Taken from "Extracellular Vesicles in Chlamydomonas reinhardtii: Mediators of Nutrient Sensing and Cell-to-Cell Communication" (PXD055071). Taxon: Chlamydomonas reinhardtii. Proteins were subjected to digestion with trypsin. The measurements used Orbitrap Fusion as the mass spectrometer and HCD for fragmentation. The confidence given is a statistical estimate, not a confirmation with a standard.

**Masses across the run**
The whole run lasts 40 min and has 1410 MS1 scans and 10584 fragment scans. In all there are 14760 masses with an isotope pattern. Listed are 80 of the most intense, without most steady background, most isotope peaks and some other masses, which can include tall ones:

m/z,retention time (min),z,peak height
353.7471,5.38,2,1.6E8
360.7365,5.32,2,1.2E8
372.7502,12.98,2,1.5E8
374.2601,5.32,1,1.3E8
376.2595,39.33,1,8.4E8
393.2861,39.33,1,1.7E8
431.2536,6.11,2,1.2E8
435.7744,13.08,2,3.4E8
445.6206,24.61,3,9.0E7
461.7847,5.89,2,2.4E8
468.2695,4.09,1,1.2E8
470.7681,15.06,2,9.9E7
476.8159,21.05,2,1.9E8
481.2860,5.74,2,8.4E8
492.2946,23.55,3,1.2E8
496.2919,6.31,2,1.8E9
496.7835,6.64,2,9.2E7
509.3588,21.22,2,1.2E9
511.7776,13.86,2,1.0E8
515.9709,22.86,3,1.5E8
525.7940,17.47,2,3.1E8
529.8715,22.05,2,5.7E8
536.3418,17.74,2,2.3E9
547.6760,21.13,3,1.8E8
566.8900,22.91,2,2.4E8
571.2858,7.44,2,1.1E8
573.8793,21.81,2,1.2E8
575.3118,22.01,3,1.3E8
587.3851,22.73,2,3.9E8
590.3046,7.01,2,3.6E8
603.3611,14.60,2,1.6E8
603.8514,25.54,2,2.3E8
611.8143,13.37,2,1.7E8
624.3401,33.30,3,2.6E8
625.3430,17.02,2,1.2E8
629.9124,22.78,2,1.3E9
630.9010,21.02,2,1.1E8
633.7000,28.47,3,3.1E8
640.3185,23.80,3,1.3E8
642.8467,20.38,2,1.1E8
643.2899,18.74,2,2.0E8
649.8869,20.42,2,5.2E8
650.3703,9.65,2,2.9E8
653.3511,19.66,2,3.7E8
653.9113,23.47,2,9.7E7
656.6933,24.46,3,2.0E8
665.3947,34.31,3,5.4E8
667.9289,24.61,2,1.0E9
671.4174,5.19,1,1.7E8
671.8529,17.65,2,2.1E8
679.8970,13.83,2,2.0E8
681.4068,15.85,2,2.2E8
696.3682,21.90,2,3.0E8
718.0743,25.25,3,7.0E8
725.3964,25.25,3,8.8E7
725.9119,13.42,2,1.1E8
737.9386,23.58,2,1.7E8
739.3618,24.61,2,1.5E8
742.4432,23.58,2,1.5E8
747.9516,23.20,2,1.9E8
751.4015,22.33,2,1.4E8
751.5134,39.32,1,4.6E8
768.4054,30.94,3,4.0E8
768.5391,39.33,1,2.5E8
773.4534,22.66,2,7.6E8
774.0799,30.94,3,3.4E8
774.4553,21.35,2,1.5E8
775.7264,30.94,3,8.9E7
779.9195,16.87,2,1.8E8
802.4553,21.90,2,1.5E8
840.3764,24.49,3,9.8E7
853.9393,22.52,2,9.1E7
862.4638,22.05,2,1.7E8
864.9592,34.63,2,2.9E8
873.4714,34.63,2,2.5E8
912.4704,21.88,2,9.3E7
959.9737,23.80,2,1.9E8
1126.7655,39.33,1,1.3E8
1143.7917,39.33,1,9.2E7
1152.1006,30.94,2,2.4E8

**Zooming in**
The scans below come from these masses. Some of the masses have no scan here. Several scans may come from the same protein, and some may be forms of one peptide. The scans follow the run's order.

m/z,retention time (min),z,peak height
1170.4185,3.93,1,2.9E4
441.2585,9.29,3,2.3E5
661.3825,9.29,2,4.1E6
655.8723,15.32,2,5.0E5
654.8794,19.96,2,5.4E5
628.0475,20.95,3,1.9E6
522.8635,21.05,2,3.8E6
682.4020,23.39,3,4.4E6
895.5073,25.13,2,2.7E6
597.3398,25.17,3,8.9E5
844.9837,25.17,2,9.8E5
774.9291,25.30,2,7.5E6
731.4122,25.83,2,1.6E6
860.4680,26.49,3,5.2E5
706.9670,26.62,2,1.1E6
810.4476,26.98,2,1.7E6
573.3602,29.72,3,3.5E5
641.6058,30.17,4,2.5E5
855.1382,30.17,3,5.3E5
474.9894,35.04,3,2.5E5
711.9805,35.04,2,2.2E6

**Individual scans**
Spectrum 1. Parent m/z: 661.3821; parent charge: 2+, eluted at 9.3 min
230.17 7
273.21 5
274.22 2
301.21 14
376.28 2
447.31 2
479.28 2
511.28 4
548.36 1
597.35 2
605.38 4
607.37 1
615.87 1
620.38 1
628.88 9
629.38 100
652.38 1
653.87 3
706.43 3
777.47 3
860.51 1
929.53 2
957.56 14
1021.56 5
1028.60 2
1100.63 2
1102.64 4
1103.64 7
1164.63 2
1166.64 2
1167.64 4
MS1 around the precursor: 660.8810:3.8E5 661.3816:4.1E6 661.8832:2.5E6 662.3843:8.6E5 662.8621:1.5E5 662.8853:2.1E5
Proposed peptide: (tmt)-APM(ox)ATGTAK(tmt), 95%
Protein: Uncharacterized protein (CHLRE_09g392867v5, A0A2K3DCH9)
What each peak is: 376.28 y1, 447.31 y2, 548.36 y3, 605.38 y4, 706.43 y5, 777.47 y6, 1021.56 y8, 511.28 y8++, 301.21 b1, 860.51 y7-CH4SO, 957.56 y8-CH4SO, 479.28 y8-CH4SO++, 273.21 a1, 629.38 precursor-CH4SO++, 652.38 precursor-H2O++, 230.17 intact tag

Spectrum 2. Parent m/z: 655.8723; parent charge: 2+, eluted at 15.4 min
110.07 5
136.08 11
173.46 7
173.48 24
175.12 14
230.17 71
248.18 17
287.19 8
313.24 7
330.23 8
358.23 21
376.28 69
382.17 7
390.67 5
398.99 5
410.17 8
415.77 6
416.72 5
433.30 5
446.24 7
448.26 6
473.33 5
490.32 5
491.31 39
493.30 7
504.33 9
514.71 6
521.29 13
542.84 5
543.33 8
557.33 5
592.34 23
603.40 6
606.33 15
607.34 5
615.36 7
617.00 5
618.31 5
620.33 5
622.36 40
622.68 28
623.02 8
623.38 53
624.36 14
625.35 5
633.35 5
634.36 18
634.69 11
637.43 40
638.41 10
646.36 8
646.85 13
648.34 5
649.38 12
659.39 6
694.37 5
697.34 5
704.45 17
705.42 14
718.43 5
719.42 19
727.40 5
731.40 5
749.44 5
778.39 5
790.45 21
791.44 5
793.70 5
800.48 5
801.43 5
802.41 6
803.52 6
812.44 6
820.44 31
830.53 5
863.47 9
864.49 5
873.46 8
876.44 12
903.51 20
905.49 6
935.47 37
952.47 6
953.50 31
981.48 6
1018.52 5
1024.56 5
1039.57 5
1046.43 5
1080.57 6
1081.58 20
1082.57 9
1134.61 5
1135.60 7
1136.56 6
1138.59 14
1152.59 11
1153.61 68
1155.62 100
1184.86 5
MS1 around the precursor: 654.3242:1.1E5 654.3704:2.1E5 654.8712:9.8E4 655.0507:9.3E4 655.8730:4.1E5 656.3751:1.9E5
Proposed peptide: (tmt)-GAYAIDDK(tmt), 99%
Protein: Uncharacterized protein (CHLRE_09g392867v5, A0A2K3DCH9)
What each peak is: 376.28 y1, 491.31 y2, 606.33 y3, 719.42 y4, 790.45 y5, 953.50 y6, 1024.56 y7, 287.19 b1, 358.23 b2, 521.29 b3, 592.34 b4, 705.42 b5, 820.44 b6, 935.47 b7, 330.23 a2, 493.30 a3, 136.08 immonium Y, 230.17 intact tag

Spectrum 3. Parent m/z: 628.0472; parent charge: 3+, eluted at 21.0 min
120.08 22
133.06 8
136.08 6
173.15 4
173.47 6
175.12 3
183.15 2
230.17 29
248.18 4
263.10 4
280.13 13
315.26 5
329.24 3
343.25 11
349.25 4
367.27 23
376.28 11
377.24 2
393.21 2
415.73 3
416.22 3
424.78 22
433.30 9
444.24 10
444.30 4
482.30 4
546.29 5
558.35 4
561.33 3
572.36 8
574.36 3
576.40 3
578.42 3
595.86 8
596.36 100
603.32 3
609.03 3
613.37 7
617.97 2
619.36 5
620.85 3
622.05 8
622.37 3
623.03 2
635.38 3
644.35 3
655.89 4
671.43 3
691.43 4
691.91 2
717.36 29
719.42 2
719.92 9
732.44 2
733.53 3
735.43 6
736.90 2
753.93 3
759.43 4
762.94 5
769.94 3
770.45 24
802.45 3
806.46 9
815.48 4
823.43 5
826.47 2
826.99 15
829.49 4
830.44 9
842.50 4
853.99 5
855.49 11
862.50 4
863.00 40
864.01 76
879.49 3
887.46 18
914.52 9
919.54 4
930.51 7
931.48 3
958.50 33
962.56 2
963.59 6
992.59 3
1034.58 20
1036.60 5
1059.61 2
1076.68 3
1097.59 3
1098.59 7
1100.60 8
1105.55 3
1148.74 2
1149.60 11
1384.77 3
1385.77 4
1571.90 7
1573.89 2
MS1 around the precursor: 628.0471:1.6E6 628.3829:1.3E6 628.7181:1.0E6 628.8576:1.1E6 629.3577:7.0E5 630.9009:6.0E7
Proposed peptide: (tmt)-LTGAYAIDDK(tmt)K(tmt), 99%
Protein: Uncharacterized protein (CHLRE_09g392867v5, A0A2K3DCH9)
What each peak is: 376.28 y1, 733.53 y2, 367.27 y2++, 424.78 y3++, 963.59 y4, 482.30 y4++, 1076.68 y5, 574.36 y6++, 655.89 y7++, 719.92 y9++, 770.45 y10++, 343.25 b1, 444.30 b2, 572.36 b4, 735.43 b5, 806.46 b6, 919.54 b7, 1034.58 b8, 1149.60 b9, 753.93 b10++, 315.26 a1, 622.05 precursor-H2O+++, 622.37 precursor-NH3+++, 136.08 immonium Y, 230.17 intact tag

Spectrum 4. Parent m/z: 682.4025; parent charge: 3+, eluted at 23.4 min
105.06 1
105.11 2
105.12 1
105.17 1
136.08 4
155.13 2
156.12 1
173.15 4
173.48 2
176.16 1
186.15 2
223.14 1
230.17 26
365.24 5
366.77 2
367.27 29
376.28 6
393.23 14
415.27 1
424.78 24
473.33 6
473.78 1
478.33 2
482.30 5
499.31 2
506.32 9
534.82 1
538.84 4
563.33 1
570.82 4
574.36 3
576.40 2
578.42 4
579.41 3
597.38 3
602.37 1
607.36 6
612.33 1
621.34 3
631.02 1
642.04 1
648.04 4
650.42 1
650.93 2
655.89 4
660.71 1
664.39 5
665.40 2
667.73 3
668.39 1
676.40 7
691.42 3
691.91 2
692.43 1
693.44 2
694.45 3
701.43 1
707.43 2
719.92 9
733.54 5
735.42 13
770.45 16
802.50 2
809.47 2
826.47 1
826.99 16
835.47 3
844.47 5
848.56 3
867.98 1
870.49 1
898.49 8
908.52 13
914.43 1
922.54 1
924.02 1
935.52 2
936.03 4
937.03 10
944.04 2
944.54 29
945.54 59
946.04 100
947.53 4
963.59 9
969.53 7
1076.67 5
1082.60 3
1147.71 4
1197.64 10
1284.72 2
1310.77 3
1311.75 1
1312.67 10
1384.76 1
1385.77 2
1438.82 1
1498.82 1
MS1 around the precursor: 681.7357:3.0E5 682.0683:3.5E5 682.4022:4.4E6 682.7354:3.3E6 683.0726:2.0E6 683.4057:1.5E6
Compared with scan 3, the neutral mass is about 163.07 Da heavier. The peaks in common include scan 3's y3++, y4, y4++, y5, y6++, y7++, y9++ and y10++. Moved by the same mass: scan 3's b1 to 506.32 (b2 here), b2 to 607.36 (b3 here), b4 to 735.42 (b5 here), b5 to 898.49 (b6 here), b6 to 969.53 (b7 here).
Proposed peptide: (tmt)-YLTGAYAIDDK(tmt)K(tmt), 99%
Protein: Uncharacterized protein (CHLRE_09g392867v5, A0A2K3DCH9)
What each peak is: 376.28 y1, 733.54 y2, 367.27 y2++, 848.56 y3, 424.78 y3++, 963.59 y4, 482.30 y4++, 1076.67 y5, 538.84 y5++, 1147.71 y6, 574.36 y6++, 1310.77 y7, 655.89 y7++, 1438.82 y9, 719.92 y9++, 770.45 y10++, 826.99 y11++, 393.23 b1, 506.32 b2, 607.36 b3, 664.39 b4, 735.42 b5, 898.49 b6, 969.53 b7, 1082.60 b8, 1197.64 b9, 1312.67 b10, 835.47 b11++, 473.78 y4-NH3++, 365.24 a1, 478.33 a2, 707.43 a5, 870.49 a6, 676.40 precursor-H2O+++, 136.08 immonium Y, 230.17 intact tag

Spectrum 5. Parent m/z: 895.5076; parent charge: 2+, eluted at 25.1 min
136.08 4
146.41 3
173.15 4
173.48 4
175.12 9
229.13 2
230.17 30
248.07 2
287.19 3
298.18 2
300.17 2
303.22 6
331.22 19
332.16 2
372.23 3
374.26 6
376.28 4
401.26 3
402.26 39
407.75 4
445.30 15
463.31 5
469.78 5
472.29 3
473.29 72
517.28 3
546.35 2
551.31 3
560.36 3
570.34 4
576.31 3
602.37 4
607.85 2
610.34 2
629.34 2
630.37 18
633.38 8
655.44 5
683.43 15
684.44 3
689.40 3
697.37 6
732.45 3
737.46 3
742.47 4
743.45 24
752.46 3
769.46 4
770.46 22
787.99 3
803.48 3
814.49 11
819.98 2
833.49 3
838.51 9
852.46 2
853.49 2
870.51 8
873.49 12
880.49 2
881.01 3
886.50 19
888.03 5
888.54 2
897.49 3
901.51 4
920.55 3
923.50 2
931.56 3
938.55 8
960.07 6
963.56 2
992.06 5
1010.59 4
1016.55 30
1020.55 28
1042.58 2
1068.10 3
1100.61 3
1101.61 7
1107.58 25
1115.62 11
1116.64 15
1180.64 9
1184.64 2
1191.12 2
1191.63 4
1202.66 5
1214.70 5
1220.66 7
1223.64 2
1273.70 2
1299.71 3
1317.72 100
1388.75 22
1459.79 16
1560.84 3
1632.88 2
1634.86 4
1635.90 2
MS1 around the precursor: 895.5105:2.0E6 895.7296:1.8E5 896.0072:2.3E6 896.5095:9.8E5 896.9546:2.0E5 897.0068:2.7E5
Proposed peptide: (tmt)-TAAPISPAYLTSAAAR, 99%
Protein: Uncharacterized protein (CHLRE_09g392867v5, A0A2K3DCH9)
What each peak is: 175.12 y1, 576.31 y6, 689.40 y7, 852.46 y8, 923.50 y9, 1020.55 y10, 1107.58 y11, 1220.66 y12, 1317.72 y13, 1388.75 y14, 1459.79 y15, 331.22 b1, 402.26 b2, 473.29 b3, 570.34 b4, 683.43 b5, 770.46 b6, 938.55 b8, 1101.61 b9, 1214.70 b10, 229.13 y2-NH3, 300.17 y3-NH3, 1202.66 y12-H2O, 1299.71 y13-H2O, 920.55 b8-H2O, 303.22 a1, 374.26 a2, 445.30 a3, 655.44 a5, 742.47 a6, 886.50 precursor-H2O++, 298.18 int PIS, 332.16 int PAY, 136.08 immonium Y, 230.17 intact tag

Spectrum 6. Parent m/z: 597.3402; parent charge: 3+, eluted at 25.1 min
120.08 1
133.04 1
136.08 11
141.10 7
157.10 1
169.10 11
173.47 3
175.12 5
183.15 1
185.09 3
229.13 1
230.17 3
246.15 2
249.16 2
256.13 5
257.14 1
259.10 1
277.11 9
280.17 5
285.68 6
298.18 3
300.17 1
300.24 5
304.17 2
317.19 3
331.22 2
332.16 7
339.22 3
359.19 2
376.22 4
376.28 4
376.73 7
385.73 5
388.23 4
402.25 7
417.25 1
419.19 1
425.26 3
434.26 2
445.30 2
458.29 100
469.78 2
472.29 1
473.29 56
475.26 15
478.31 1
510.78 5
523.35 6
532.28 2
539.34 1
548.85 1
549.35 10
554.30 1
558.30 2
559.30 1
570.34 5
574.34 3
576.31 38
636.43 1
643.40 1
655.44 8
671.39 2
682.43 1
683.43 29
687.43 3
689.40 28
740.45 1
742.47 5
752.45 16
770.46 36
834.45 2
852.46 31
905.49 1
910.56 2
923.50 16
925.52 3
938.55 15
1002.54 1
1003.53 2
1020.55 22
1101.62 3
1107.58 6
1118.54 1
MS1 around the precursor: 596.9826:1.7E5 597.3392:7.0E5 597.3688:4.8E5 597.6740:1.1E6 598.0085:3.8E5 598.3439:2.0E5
The same neutral mass as scan 5, in a different charge state and at about the same time. Recurring here: that scan's b9, y1, y6, y7, y8, y9, y10 and y11.
Proposed peptide: (tmt)-TAAPISPAYLTSAAAR, 99%
Protein: Uncharacterized protein (CHLRE_09g392867v5, A0A2K3DCH9)
What each peak is: 175.12 y1, 246.15 y2, 317.19 y3, 388.23 y4, 475.26 y5, 576.31 y6, 689.40 y7, 852.46 y8, 923.50 y9, 1020.55 y10, 510.78 y10++, 1107.58 y11, 554.30 y11++, 331.22 b1, 402.25 b2, 473.29 b3, 570.34 b4, 683.43 b5, 770.46 b6, 938.55 b8, 1101.62 b9, 229.13 y2-NH3, 300.17 y3-NH3, 558.30 y6-H2O, 671.39 y7-H2O, 834.45 y8-H2O, 905.49 y9-H2O, 1002.54 y10-H2O, 1003.53 y10-NH3, 752.45 b6-H2O, 445.30 a3, 655.44 a5, 742.47 a6, 910.56 a8, 141.10 int AP-CO, 157.10 int SP-CO, 169.10 int AP, 185.09 int SP, 256.13 int SPA, 280.17 int PIS-H2O, 298.18 int PIS, 332.16 int PAY, 419.19 int SPAY, 136.08 immonium Y, 230.17 intact tag

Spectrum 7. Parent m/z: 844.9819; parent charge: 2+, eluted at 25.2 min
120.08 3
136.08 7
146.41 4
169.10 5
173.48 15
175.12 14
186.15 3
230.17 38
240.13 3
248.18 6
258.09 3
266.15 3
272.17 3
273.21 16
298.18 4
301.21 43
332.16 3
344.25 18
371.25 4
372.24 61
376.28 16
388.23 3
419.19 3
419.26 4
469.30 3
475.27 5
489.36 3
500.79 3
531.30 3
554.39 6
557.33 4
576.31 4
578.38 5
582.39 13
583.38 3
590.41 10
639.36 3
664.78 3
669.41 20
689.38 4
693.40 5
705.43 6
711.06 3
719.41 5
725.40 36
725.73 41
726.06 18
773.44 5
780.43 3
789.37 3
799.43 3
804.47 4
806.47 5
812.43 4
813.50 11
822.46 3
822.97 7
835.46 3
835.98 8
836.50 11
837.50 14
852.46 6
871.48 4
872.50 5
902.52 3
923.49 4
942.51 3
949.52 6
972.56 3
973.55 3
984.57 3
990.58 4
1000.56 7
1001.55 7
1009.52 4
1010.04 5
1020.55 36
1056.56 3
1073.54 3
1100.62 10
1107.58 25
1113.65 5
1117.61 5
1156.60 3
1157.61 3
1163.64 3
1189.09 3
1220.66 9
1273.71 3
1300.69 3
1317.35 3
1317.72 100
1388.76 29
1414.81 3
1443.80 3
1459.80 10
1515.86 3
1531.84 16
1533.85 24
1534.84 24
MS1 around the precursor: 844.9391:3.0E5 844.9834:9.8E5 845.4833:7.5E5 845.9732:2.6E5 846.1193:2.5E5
Compared with scan 6, the neutral mass is about 101.05 Da lighter. The two peak together, so the shorter may have broken off the longer in the ion source. Recurring here: scan 6's y1, y4, y5, y6, y8, y9, y10 and y11. Moved by the same mass: scan 6's b2 to 301.21 (b1 here), b3 to 372.24 (b2 here), b4 to 469.30 (b3 here), b5 to 582.39 (b4 here), b6 to 669.41 (b5 here).
Proposed peptide: (tmt)-AAPISPAYLTSAAAR, 99%
Protein: Uncharacterized protein (CHLRE_09g392867v5, A0A2K3DCH9)
What each peak is: 175.12 y1, 388.23 y4, 475.27 y5, 576.31 y6, 852.46 y8, 923.49 y9, 1020.55 y10, 1107.58 y11, 1220.66 y12, 1317.72 y13, 1388.76 y14, 301.21 b1, 372.24 b2, 469.30 b3, 582.39 b4, 669.41 b5, 837.50 b7, 1000.56 b8, 1113.65 b9, 1443.80 b13, 1300.69 y13-NH3, 273.21 a1, 344.25 a2, 554.39 a4, 835.98 precursor-H2O++, 169.10 int AP, 298.18 int PIS, 332.16 int PAY, 419.19 int SPAY, 136.08 immonium Y, 230.17 intact tag

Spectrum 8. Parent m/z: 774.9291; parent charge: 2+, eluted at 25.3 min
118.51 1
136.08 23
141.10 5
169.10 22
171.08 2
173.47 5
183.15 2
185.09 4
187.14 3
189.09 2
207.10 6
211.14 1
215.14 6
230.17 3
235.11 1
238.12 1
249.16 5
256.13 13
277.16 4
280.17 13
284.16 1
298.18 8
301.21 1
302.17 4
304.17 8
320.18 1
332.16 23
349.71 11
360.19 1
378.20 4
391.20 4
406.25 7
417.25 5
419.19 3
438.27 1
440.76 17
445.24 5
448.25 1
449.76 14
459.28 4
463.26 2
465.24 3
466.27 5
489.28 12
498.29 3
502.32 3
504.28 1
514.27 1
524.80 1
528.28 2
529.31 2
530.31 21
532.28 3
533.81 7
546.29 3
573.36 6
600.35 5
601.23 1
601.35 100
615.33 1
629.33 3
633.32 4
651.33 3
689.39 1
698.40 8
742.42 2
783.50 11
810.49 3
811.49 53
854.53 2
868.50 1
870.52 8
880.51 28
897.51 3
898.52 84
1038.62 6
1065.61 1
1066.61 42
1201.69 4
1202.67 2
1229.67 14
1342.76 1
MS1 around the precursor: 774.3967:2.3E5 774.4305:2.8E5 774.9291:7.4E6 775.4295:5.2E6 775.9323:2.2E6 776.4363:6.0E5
Proposed peptide: (tmt)-AGTAAPISPAYLTS, 99%
Protein: Uncharacterized protein (CHLRE_09g392867v5, A0A2K3DCH9)
What each peak is: 207.10 y2, 320.18 y3, 651.33 y6, 301.21 b1, 459.28 b3, 530.31 b4, 601.35 b5, 698.40 b6, 811.49 b7, 898.52 b8, 1066.61 b10, 1229.67 b11, 1342.76 b12, 189.09 y2-H2O, 302.17 y3-H2O, 465.24 y4-H2O, 633.32 y6-H2O, 880.51 b8-H2O, 502.32 a4, 573.36 a5, 783.50 a7, 870.52 a8, 1038.62 a10, 1201.69 a11, 141.10 int AP-CO, 169.10 int AP, 183.15 int PI-CO, 185.09 int SP, 187.14 int LT-CO, 211.14 int PI, 215.14 int LT, 235.11 int AY, 238.12 int SPA-H2O, 249.16 int YL-CO, 256.13 int SPA, 277.16 int YL, 280.17 int PIS-H2O, 298.18 int PIS, 332.16 int PAY, 360.19 int YLT-H2O, 378.20 int YLT, 419.19 int SPAY, 445.24 int PAYL, 466.27 int PISPA, 546.29 int PAYLT, 629.33 int PISPAY, 136.08 immonium Y, 230.17 intact tag

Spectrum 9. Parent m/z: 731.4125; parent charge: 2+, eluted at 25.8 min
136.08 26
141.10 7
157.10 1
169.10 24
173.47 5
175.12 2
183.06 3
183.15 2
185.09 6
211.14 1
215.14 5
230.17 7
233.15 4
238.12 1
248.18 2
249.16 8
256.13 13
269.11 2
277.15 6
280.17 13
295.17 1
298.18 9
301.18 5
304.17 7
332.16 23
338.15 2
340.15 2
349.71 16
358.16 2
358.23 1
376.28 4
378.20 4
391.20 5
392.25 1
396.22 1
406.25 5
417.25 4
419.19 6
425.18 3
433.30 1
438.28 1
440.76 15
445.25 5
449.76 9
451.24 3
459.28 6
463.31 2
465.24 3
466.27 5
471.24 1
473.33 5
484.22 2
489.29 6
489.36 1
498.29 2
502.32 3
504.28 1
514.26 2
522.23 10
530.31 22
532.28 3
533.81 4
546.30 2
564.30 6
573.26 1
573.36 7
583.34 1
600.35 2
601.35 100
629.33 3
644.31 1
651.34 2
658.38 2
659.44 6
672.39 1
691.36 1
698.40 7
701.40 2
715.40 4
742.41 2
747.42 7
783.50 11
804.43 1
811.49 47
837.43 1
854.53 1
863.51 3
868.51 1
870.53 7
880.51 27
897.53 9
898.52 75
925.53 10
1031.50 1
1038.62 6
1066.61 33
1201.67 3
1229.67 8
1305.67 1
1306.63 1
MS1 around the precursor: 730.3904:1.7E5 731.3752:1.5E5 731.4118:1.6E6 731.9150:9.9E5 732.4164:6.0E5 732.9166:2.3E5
Relative to scan 8, this peptide measures about 87.03 Da lighter. Shared peaks include scan 8's b3, b4, b5, b6, b7, b8, b10 and b11. Moved by the same mass: that scan's y3 to 233.15 (y2 here), y6 to 564.30 (y5 here).
Proposed peptide: (tmt)-AGTAAPISPAYLT, 99%
Protein: Uncharacterized protein (CHLRE_09g392867v5, A0A2K3DCH9)
What each peak is: 233.15 y2, 396.22 y3, 564.30 y5, 651.34 y6, 358.23 b2, 459.28 b3, 530.31 b4, 601.35 b5, 698.40 b6, 811.49 b7, 898.52 b8, 1066.61 b10, 1229.67 b11, 215.14 y2-H2O, 378.20 y3-H2O, 546.30 y5-H2O, 583.34 b5-H2O, 880.51 b8-H2O, 502.32 a4, 573.36 a5, 783.50 a7, 870.53 a8, 1038.62 a10, 141.10 int AP-CO, 157.10 int SP-CO, 169.10 int AP, 183.15 int PI-CO, 185.09 int SP, 211.14 int PI, 238.12 int SPA-H2O, 249.16 int YL-CO, 256.13 int SPA, 277.15 int YL, 280.17 int PIS-H2O, 298.18 int PIS, 332.16 int PAY, 419.19 int SPAY, 445.25 int PAYL, 466.27 int PISPA, 629.33 int PISPAY, 136.08 immonium Y, 230.17 intact tag

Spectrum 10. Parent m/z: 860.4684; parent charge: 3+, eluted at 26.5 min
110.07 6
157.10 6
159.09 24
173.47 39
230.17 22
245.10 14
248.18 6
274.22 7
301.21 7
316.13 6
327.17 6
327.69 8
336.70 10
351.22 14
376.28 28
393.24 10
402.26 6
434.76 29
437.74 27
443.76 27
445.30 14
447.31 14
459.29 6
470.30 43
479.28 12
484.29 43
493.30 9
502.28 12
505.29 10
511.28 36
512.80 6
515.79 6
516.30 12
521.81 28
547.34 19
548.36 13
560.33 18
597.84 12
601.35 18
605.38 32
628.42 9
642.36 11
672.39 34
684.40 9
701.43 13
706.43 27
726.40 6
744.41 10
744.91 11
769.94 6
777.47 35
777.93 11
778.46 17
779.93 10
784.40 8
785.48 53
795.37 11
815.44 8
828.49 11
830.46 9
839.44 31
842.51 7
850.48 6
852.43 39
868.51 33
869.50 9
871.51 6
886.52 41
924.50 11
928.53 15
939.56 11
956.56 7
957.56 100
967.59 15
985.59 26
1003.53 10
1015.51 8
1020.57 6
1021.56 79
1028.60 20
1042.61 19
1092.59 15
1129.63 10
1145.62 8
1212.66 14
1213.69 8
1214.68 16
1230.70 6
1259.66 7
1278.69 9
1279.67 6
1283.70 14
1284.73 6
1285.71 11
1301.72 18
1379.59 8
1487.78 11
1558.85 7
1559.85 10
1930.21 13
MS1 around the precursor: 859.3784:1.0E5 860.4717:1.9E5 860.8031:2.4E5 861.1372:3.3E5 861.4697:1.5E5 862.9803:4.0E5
Relative to scan 1, this peptide measures about 1257.63 Da heavier. Shared peaks include scan 1's y1, y2, y3, y4, y5, y6, y8 and y8++.
Proposed peptide: (tmt)-AAQTALTVGSTAWAPM(ox)ATGTAK(tmt), 99%
Protein: Uncharacterized protein (CHLRE_09g392867v5, A0A2K3DCH9)
What each peak is: 376.28 y1, 447.31 y2, 548.36 y3, 605.38 y4, 706.43 y5, 777.47 y6, 924.50 y7, 1021.56 y8, 511.28 y8++, 1092.59 y9, 301.21 b1, 601.35 b4, 672.39 b5, 785.48 b6, 886.52 b7, 985.59 b8, 1042.61 b9, 1230.70 b11, 1301.72 b12, 1558.85 b14, 957.56 y8-CH4SO, 479.28 y8-CH4SO++, 502.28 y8-H2O++, 1028.60 y9-CH4SO, 1214.68 y10-CH4SO, 1285.71 y11-CH4SO, 868.51 b7-H2O, 869.50 b7-NH3, 967.59 b8-H2O, 157.10 int VG, 245.10 int PM(ox), 316.13 int APM(ox), 159.09 immonium W, 230.17 intact tag, 1559.85 b14 isotope

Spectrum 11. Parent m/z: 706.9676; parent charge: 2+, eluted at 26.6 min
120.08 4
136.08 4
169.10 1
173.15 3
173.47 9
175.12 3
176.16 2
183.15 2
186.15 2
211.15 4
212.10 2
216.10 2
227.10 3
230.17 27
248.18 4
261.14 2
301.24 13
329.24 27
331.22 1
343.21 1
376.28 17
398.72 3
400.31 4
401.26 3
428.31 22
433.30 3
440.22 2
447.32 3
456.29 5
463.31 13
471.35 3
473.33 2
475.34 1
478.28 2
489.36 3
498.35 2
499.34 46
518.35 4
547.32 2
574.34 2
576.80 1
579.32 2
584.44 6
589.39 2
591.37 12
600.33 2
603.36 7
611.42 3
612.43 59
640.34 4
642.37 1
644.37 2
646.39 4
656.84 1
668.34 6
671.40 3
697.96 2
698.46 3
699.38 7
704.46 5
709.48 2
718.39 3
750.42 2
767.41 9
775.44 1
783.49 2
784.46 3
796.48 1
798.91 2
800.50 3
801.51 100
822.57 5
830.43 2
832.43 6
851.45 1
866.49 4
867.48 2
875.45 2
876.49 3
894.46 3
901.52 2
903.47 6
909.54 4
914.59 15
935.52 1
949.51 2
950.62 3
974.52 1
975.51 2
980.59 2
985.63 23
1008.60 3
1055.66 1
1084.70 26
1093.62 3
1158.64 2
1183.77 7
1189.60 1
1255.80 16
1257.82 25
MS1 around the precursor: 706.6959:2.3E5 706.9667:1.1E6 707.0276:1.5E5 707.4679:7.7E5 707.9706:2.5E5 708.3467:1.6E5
Proposed peptide: (tmt)-VVALPIQSK(tmt), 99%
Protein: Uncharacterized protein (CHLRE_09g392867v5, A0A2K3DCH9)
What each peak is: 376.28 y1, 463.31 y2, 591.37 y3, 704.46 y4, 801.51 y5, 401.26 y5++, 914.59 y6, 985.63 y7, 1084.70 y8, 329.24 b1, 428.31 b2, 499.34 b3, 612.43 b4, 709.48 b5, 822.57 b6, 950.62 b7, 574.34 y3-NH3, 783.49 y5-H2O, 301.24 a1, 400.31 a2, 471.35 a3, 584.44 a4, 697.96 precursor-H2O++, 698.46 precursor-NH3++, 183.15 int LP-CO, 211.15 int LP, 216.10 int QS, 230.17 intact tag

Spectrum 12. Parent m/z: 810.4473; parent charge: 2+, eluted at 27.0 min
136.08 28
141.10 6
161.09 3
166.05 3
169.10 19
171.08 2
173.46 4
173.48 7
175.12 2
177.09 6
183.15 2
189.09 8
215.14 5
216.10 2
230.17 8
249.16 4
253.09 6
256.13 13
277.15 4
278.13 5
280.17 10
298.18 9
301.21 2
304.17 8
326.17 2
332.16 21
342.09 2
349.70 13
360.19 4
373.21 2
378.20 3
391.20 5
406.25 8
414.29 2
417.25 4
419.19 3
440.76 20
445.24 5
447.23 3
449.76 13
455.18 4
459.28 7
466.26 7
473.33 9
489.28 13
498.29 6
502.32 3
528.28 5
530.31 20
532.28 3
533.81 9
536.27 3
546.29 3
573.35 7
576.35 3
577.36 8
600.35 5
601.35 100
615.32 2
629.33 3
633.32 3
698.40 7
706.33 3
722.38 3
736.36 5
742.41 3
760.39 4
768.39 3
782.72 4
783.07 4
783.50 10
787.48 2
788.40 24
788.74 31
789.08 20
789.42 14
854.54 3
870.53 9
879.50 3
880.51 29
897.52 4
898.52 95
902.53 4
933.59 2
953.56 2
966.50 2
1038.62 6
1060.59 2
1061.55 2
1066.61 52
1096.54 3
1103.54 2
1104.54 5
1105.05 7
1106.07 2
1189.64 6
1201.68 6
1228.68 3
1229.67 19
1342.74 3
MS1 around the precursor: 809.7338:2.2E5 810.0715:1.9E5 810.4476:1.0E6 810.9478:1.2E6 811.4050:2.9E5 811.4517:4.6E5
Against scan 8, the neutral mass is about 71.04 Da heavier. Shared peaks include scan 8's b3, b4, b5, b6, b8, b10, b11 and b12. Moved by the same mass: that scan's y2 to 278.13 (y3 here), y6 to 722.38 (y7 here).
Proposed peptide: (tmt)-AGTAAPISPAYLTSA, 99%
Protein: Uncharacterized protein (CHLRE_09g392867v5, A0A2K3DCH9)
What each peak is: 177.09 y2, 278.13 y3, 722.38 y7, 301.21 b1, 459.28 b3, 530.31 b4, 601.35 b5, 698.40 b6, 898.52 b8, 1066.61 b10, 1229.67 b11, 1342.74 b12, 373.21 y4-H2O, 536.27 y5-H2O, 880.51 b8-H2O, 502.32 a4, 573.35 a5, 1038.62 a10, 1201.68 a11, 141.10 int AP-CO, 161.09 int TS-CO, 169.10 int AP, 171.08 int TS-H2O, 189.09 int TS, 215.14 int LT, 249.16 int YL-CO, 256.13 int SPA, 277.15 int YL, 280.17 int PIS-H2O, 298.18 int PIS, 332.16 int PAY, 360.19 int YLT-H2O, 378.20 int YLT, 419.19 int SPAY, 445.24 int PAYL, 466.26 int PISPA, 546.29 int PAYLT, 633.32 int PAYLTS, 136.08 immonium Y, 230.17 intact tag

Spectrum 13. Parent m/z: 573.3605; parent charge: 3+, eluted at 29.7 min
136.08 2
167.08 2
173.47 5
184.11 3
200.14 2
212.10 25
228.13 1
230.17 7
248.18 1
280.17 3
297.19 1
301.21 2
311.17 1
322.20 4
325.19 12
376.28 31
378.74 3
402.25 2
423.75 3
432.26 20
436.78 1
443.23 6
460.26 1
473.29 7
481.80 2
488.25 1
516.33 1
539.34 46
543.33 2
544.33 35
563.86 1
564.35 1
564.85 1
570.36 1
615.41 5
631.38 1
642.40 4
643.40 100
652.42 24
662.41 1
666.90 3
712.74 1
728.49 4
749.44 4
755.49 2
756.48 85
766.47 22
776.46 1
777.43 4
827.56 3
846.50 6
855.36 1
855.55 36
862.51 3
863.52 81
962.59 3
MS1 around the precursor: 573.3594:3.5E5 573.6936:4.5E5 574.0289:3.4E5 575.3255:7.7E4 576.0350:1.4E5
Proposed peptide: (tmt)-ATAAVIVPNLYK(tmt), 99%
Protein: Uncharacterized protein (CHLRE_09g392867v5, A0A2K3DCH9)
What each peak is: 376.28 y1, 539.34 y2, 652.42 y3, 766.47 y4, 863.52 y5, 432.26 y5++, 962.59 y6, 481.80 y6++, 301.21 b1, 402.25 b2, 473.29 b3, 544.33 b4, 643.40 b5, 756.48 b6, 855.55 b7, 749.44 y4-NH3, 846.50 y5-NH3, 423.75 y5-NH3++, 516.33 a4, 615.41 a5, 728.49 a6, 827.56 a7, 184.11 int PN-CO, 200.14 int NL-CO, 212.10 int PN, 228.13 int NL, 311.17 int VPN, 325.19 int PNL, 488.25 int PNLY, 136.08 immonium Y, 230.17 intact tag

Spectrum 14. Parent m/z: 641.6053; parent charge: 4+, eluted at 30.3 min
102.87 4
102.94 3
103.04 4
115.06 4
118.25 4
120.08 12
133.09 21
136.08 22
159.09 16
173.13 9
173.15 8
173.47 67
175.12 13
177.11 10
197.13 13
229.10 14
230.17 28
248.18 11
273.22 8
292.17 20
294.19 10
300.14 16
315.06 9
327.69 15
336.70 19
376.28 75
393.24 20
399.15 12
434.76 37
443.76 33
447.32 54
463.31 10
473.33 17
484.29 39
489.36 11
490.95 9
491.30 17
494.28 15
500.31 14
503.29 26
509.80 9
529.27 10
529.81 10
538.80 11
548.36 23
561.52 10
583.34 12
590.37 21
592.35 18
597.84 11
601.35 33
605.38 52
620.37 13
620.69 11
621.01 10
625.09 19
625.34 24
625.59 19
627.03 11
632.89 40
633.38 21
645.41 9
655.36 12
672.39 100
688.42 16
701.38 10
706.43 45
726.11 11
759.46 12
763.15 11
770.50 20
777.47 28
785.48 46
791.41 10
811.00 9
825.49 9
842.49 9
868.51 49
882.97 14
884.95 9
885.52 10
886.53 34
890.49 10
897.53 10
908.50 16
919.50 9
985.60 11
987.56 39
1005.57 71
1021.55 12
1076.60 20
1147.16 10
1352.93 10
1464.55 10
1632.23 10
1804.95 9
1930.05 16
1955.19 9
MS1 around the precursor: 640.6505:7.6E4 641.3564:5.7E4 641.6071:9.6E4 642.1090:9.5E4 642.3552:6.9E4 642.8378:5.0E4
Relative to scan 10, the neutral mass is about 15.99 Da lighter. The peaks in common include that scan's b7, b8, y1, y2, y3, y4, y5 and y6. Shifted by that mass, divided by the ion's charge: that scan's y8 to 1005.57, y8++ to 503.29, y9 to 1076.60.
Proposed peptide: (tmt)-AAQTALTVGSTAWAPMATGTAK(tmt), 99%
Protein: Uncharacterized protein (CHLRE_09g392867v5, A0A2K3DCH9)
What each peak is: 376.28 y1, 447.32 y2, 548.36 y3, 605.38 y4, 706.43 y5, 777.47 y6, 1005.57 y8, 503.29 y8++, 1076.60 y9, 538.80 y9++, 500.31 b3, 601.35 b4, 672.39 b5, 785.48 b6, 886.53 b7, 985.60 b8, 294.19 y4-H2O++, 688.42 y5-H2O, 759.46 y6-H2O, 987.56 y8-H2O, 494.28 y8-H2O++, 583.34 b4-H2O, 655.36 b5-NH3, 868.51 b7-H2O, 273.22 a1, 229.10 int PM, 300.14 int APM, 159.09 immonium W, 230.17 intact tag

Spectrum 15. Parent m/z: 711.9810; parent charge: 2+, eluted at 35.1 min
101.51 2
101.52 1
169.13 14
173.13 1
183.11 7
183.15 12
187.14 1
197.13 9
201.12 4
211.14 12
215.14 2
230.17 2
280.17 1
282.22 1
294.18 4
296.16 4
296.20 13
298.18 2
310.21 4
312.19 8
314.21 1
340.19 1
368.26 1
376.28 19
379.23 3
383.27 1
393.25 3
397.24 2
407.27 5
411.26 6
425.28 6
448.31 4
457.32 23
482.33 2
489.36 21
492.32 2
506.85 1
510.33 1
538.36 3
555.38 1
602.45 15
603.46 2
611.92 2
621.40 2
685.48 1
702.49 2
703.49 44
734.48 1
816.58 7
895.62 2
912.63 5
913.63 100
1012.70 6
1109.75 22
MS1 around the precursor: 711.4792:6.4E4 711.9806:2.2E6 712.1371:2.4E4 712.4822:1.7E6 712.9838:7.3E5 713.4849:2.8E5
Proposed peptide: VTLPVPITLIK(tmt), 99%
Protein: Uncharacterized protein (CHLRE_09g392867v5, A0A2K3DCH9)
What each peak is: 376.28 y1, 489.36 y2, 602.45 y3, 703.49 y4, 816.58 y5, 913.63 y6, 457.32 y6++, 1012.70 y7, 506.85 y7++, 1109.75 y8, 555.38 y8++, 611.92 y9++, 201.12 b2, 314.21 b3, 411.26 b4, 510.33 b5, 685.48 y4-H2O, 895.62 y6-H2O, 448.31 y6-H2O++, 183.11 b2-H2O, 296.20 b3-H2O, 393.25 b4-H2O, 492.32 b5-H2O, 173.13 a2, 383.27 a4, 482.33 a5, 169.13 int PV-CO, 183.15 int LP-CO, 187.14 int TL-CO, 197.13 int PV, 211.14 int LP, 215.14 int TL, 294.18 int PVP, 310.21 int LPV, 312.19 int TLP, 407.27 int LPVP, 425.28 int PITL, 538.36 int PITLI, 621.40 int PVPITL, 230.17 intact tag

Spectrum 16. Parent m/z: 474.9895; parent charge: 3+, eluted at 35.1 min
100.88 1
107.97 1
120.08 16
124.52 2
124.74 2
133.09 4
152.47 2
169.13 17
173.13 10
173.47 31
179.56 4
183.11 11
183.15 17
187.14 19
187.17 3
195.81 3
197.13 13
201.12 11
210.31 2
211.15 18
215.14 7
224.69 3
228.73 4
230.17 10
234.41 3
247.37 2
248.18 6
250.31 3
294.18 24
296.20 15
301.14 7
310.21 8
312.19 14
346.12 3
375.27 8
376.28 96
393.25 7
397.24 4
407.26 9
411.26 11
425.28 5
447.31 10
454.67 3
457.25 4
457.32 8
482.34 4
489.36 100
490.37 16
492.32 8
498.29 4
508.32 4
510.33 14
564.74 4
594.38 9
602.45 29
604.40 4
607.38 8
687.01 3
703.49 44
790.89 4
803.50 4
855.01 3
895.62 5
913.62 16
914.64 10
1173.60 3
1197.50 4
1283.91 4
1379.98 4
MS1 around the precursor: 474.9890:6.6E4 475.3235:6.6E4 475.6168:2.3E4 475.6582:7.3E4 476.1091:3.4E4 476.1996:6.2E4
The same neutral mass as scan 15, in a different charge state and at about the same time. Recurring here: scan 15's b4, b5, y1, y2, y3, y4, y6 and y6++.
Proposed peptide: VTLPVPITLIK(tmt), 99%
Protein: Uncharacterized protein (CHLRE_09g392867v5, A0A2K3DCH9)
What each peak is: 376.28 y1, 489.36 y2, 602.45 y3, 703.49 y4, 913.62 y6, 457.32 y6++, 201.12 b2, 411.26 b4, 510.33 b5, 607.38 b6, 895.62 y6-H2O, 183.11 b2-H2O, 296.20 b3-H2O, 393.25 b4-H2O, 492.32 b5-H2O, 803.50 b8-H2O, 173.13 a2, 169.13 int PV-CO, 183.15 int LP-CO, 187.14 int TL-CO, 197.13 int PV, 211.15 int LP, 215.14 int TL, 294.18 int PVP, 310.21 int LPV, 312.19 int TLP, 407.26 int LPVP, 425.28 int PITL, 230.17 intact tag

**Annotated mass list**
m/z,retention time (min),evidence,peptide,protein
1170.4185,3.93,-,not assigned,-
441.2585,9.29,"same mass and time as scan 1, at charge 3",(tmt)-APM(ox)ATGTAK(tmt),Uncharacterized protein (A0A2K3DCH9)
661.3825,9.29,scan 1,(tmt)-APM(ox)ATGTAK(tmt),Uncharacterized protein (A0A2K3DCH9)
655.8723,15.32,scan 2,(tmt)-GAYAIDDK(tmt),Uncharacterized protein (A0A2K3DCH9)
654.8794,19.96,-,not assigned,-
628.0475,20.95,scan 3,(tmt)-LTGAYAIDDK(tmt)K(tmt),Uncharacterized protein (A0A2K3DCH9)
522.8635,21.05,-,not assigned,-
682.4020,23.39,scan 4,(tmt)-YLTGAYAIDDK(tmt)K(tmt),Uncharacterized protein (A0A2K3DCH9)
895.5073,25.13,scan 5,(tmt)-TAAPISPAYLTSAAAR,Uncharacterized protein (A0A2K3DCH9)
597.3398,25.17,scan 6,(tmt)-TAAPISPAYLTSAAAR,Uncharacterized protein (A0A2K3DCH9)
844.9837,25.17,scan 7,(tmt)-AAPISPAYLTSAAAR,Uncharacterized protein (A0A2K3DCH9)
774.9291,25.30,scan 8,(tmt)-AGTAAPISPAYLTS,Uncharacterized protein (A0A2K3DCH9)
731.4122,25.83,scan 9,(tmt)-AGTAAPISPAYLT,Uncharacterized protein (A0A2K3DCH9)
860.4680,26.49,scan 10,(tmt)-AAQTALTVGSTAWAPM(ox)ATGTAK(tmt),Uncharacterized protein (A0A2K3DCH9)
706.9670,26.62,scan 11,(tmt)-VVALPIQSK(tmt),Uncharacterized protein (A0A2K3DCH9)
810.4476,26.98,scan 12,(tmt)-AGTAAPISPAYLTSA,Uncharacterized protein (A0A2K3DCH9)
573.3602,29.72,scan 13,(tmt)-ATAAVIVPNLYK(tmt),Uncharacterized protein (A0A2K3DCH9)
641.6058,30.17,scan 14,(tmt)-AAQTALTVGSTAWAPMATGTAK(tmt),Uncharacterized protein (A0A2K3DCH9)
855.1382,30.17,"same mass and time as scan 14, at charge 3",(tmt)-AAQTALTVGSTAWAPMATGTAK(tmt),Uncharacterized protein (A0A2K3DCH9)
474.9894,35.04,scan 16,VTLPVPITLIK(tmt),Uncharacterized protein (A0A2K3DCH9)
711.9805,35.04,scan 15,VTLPVPITLIK(tmt),Uncharacterized protein (A0A2K3DCH9)

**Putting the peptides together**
- Scans 1, 2, 3, 4, 5, 6, 7, 8, 9, 10, 11, 12, 13, 14, 15 and 16: 13 peptides of Uncharacterized protein (CHLRE_09g392867v5, A0A2K3DCH9). These scans cover residues 1248-1259, 1355-1372, 1491-1501, 1690-1701, 1765-1786 and 1910-1918 of its 4389 residues.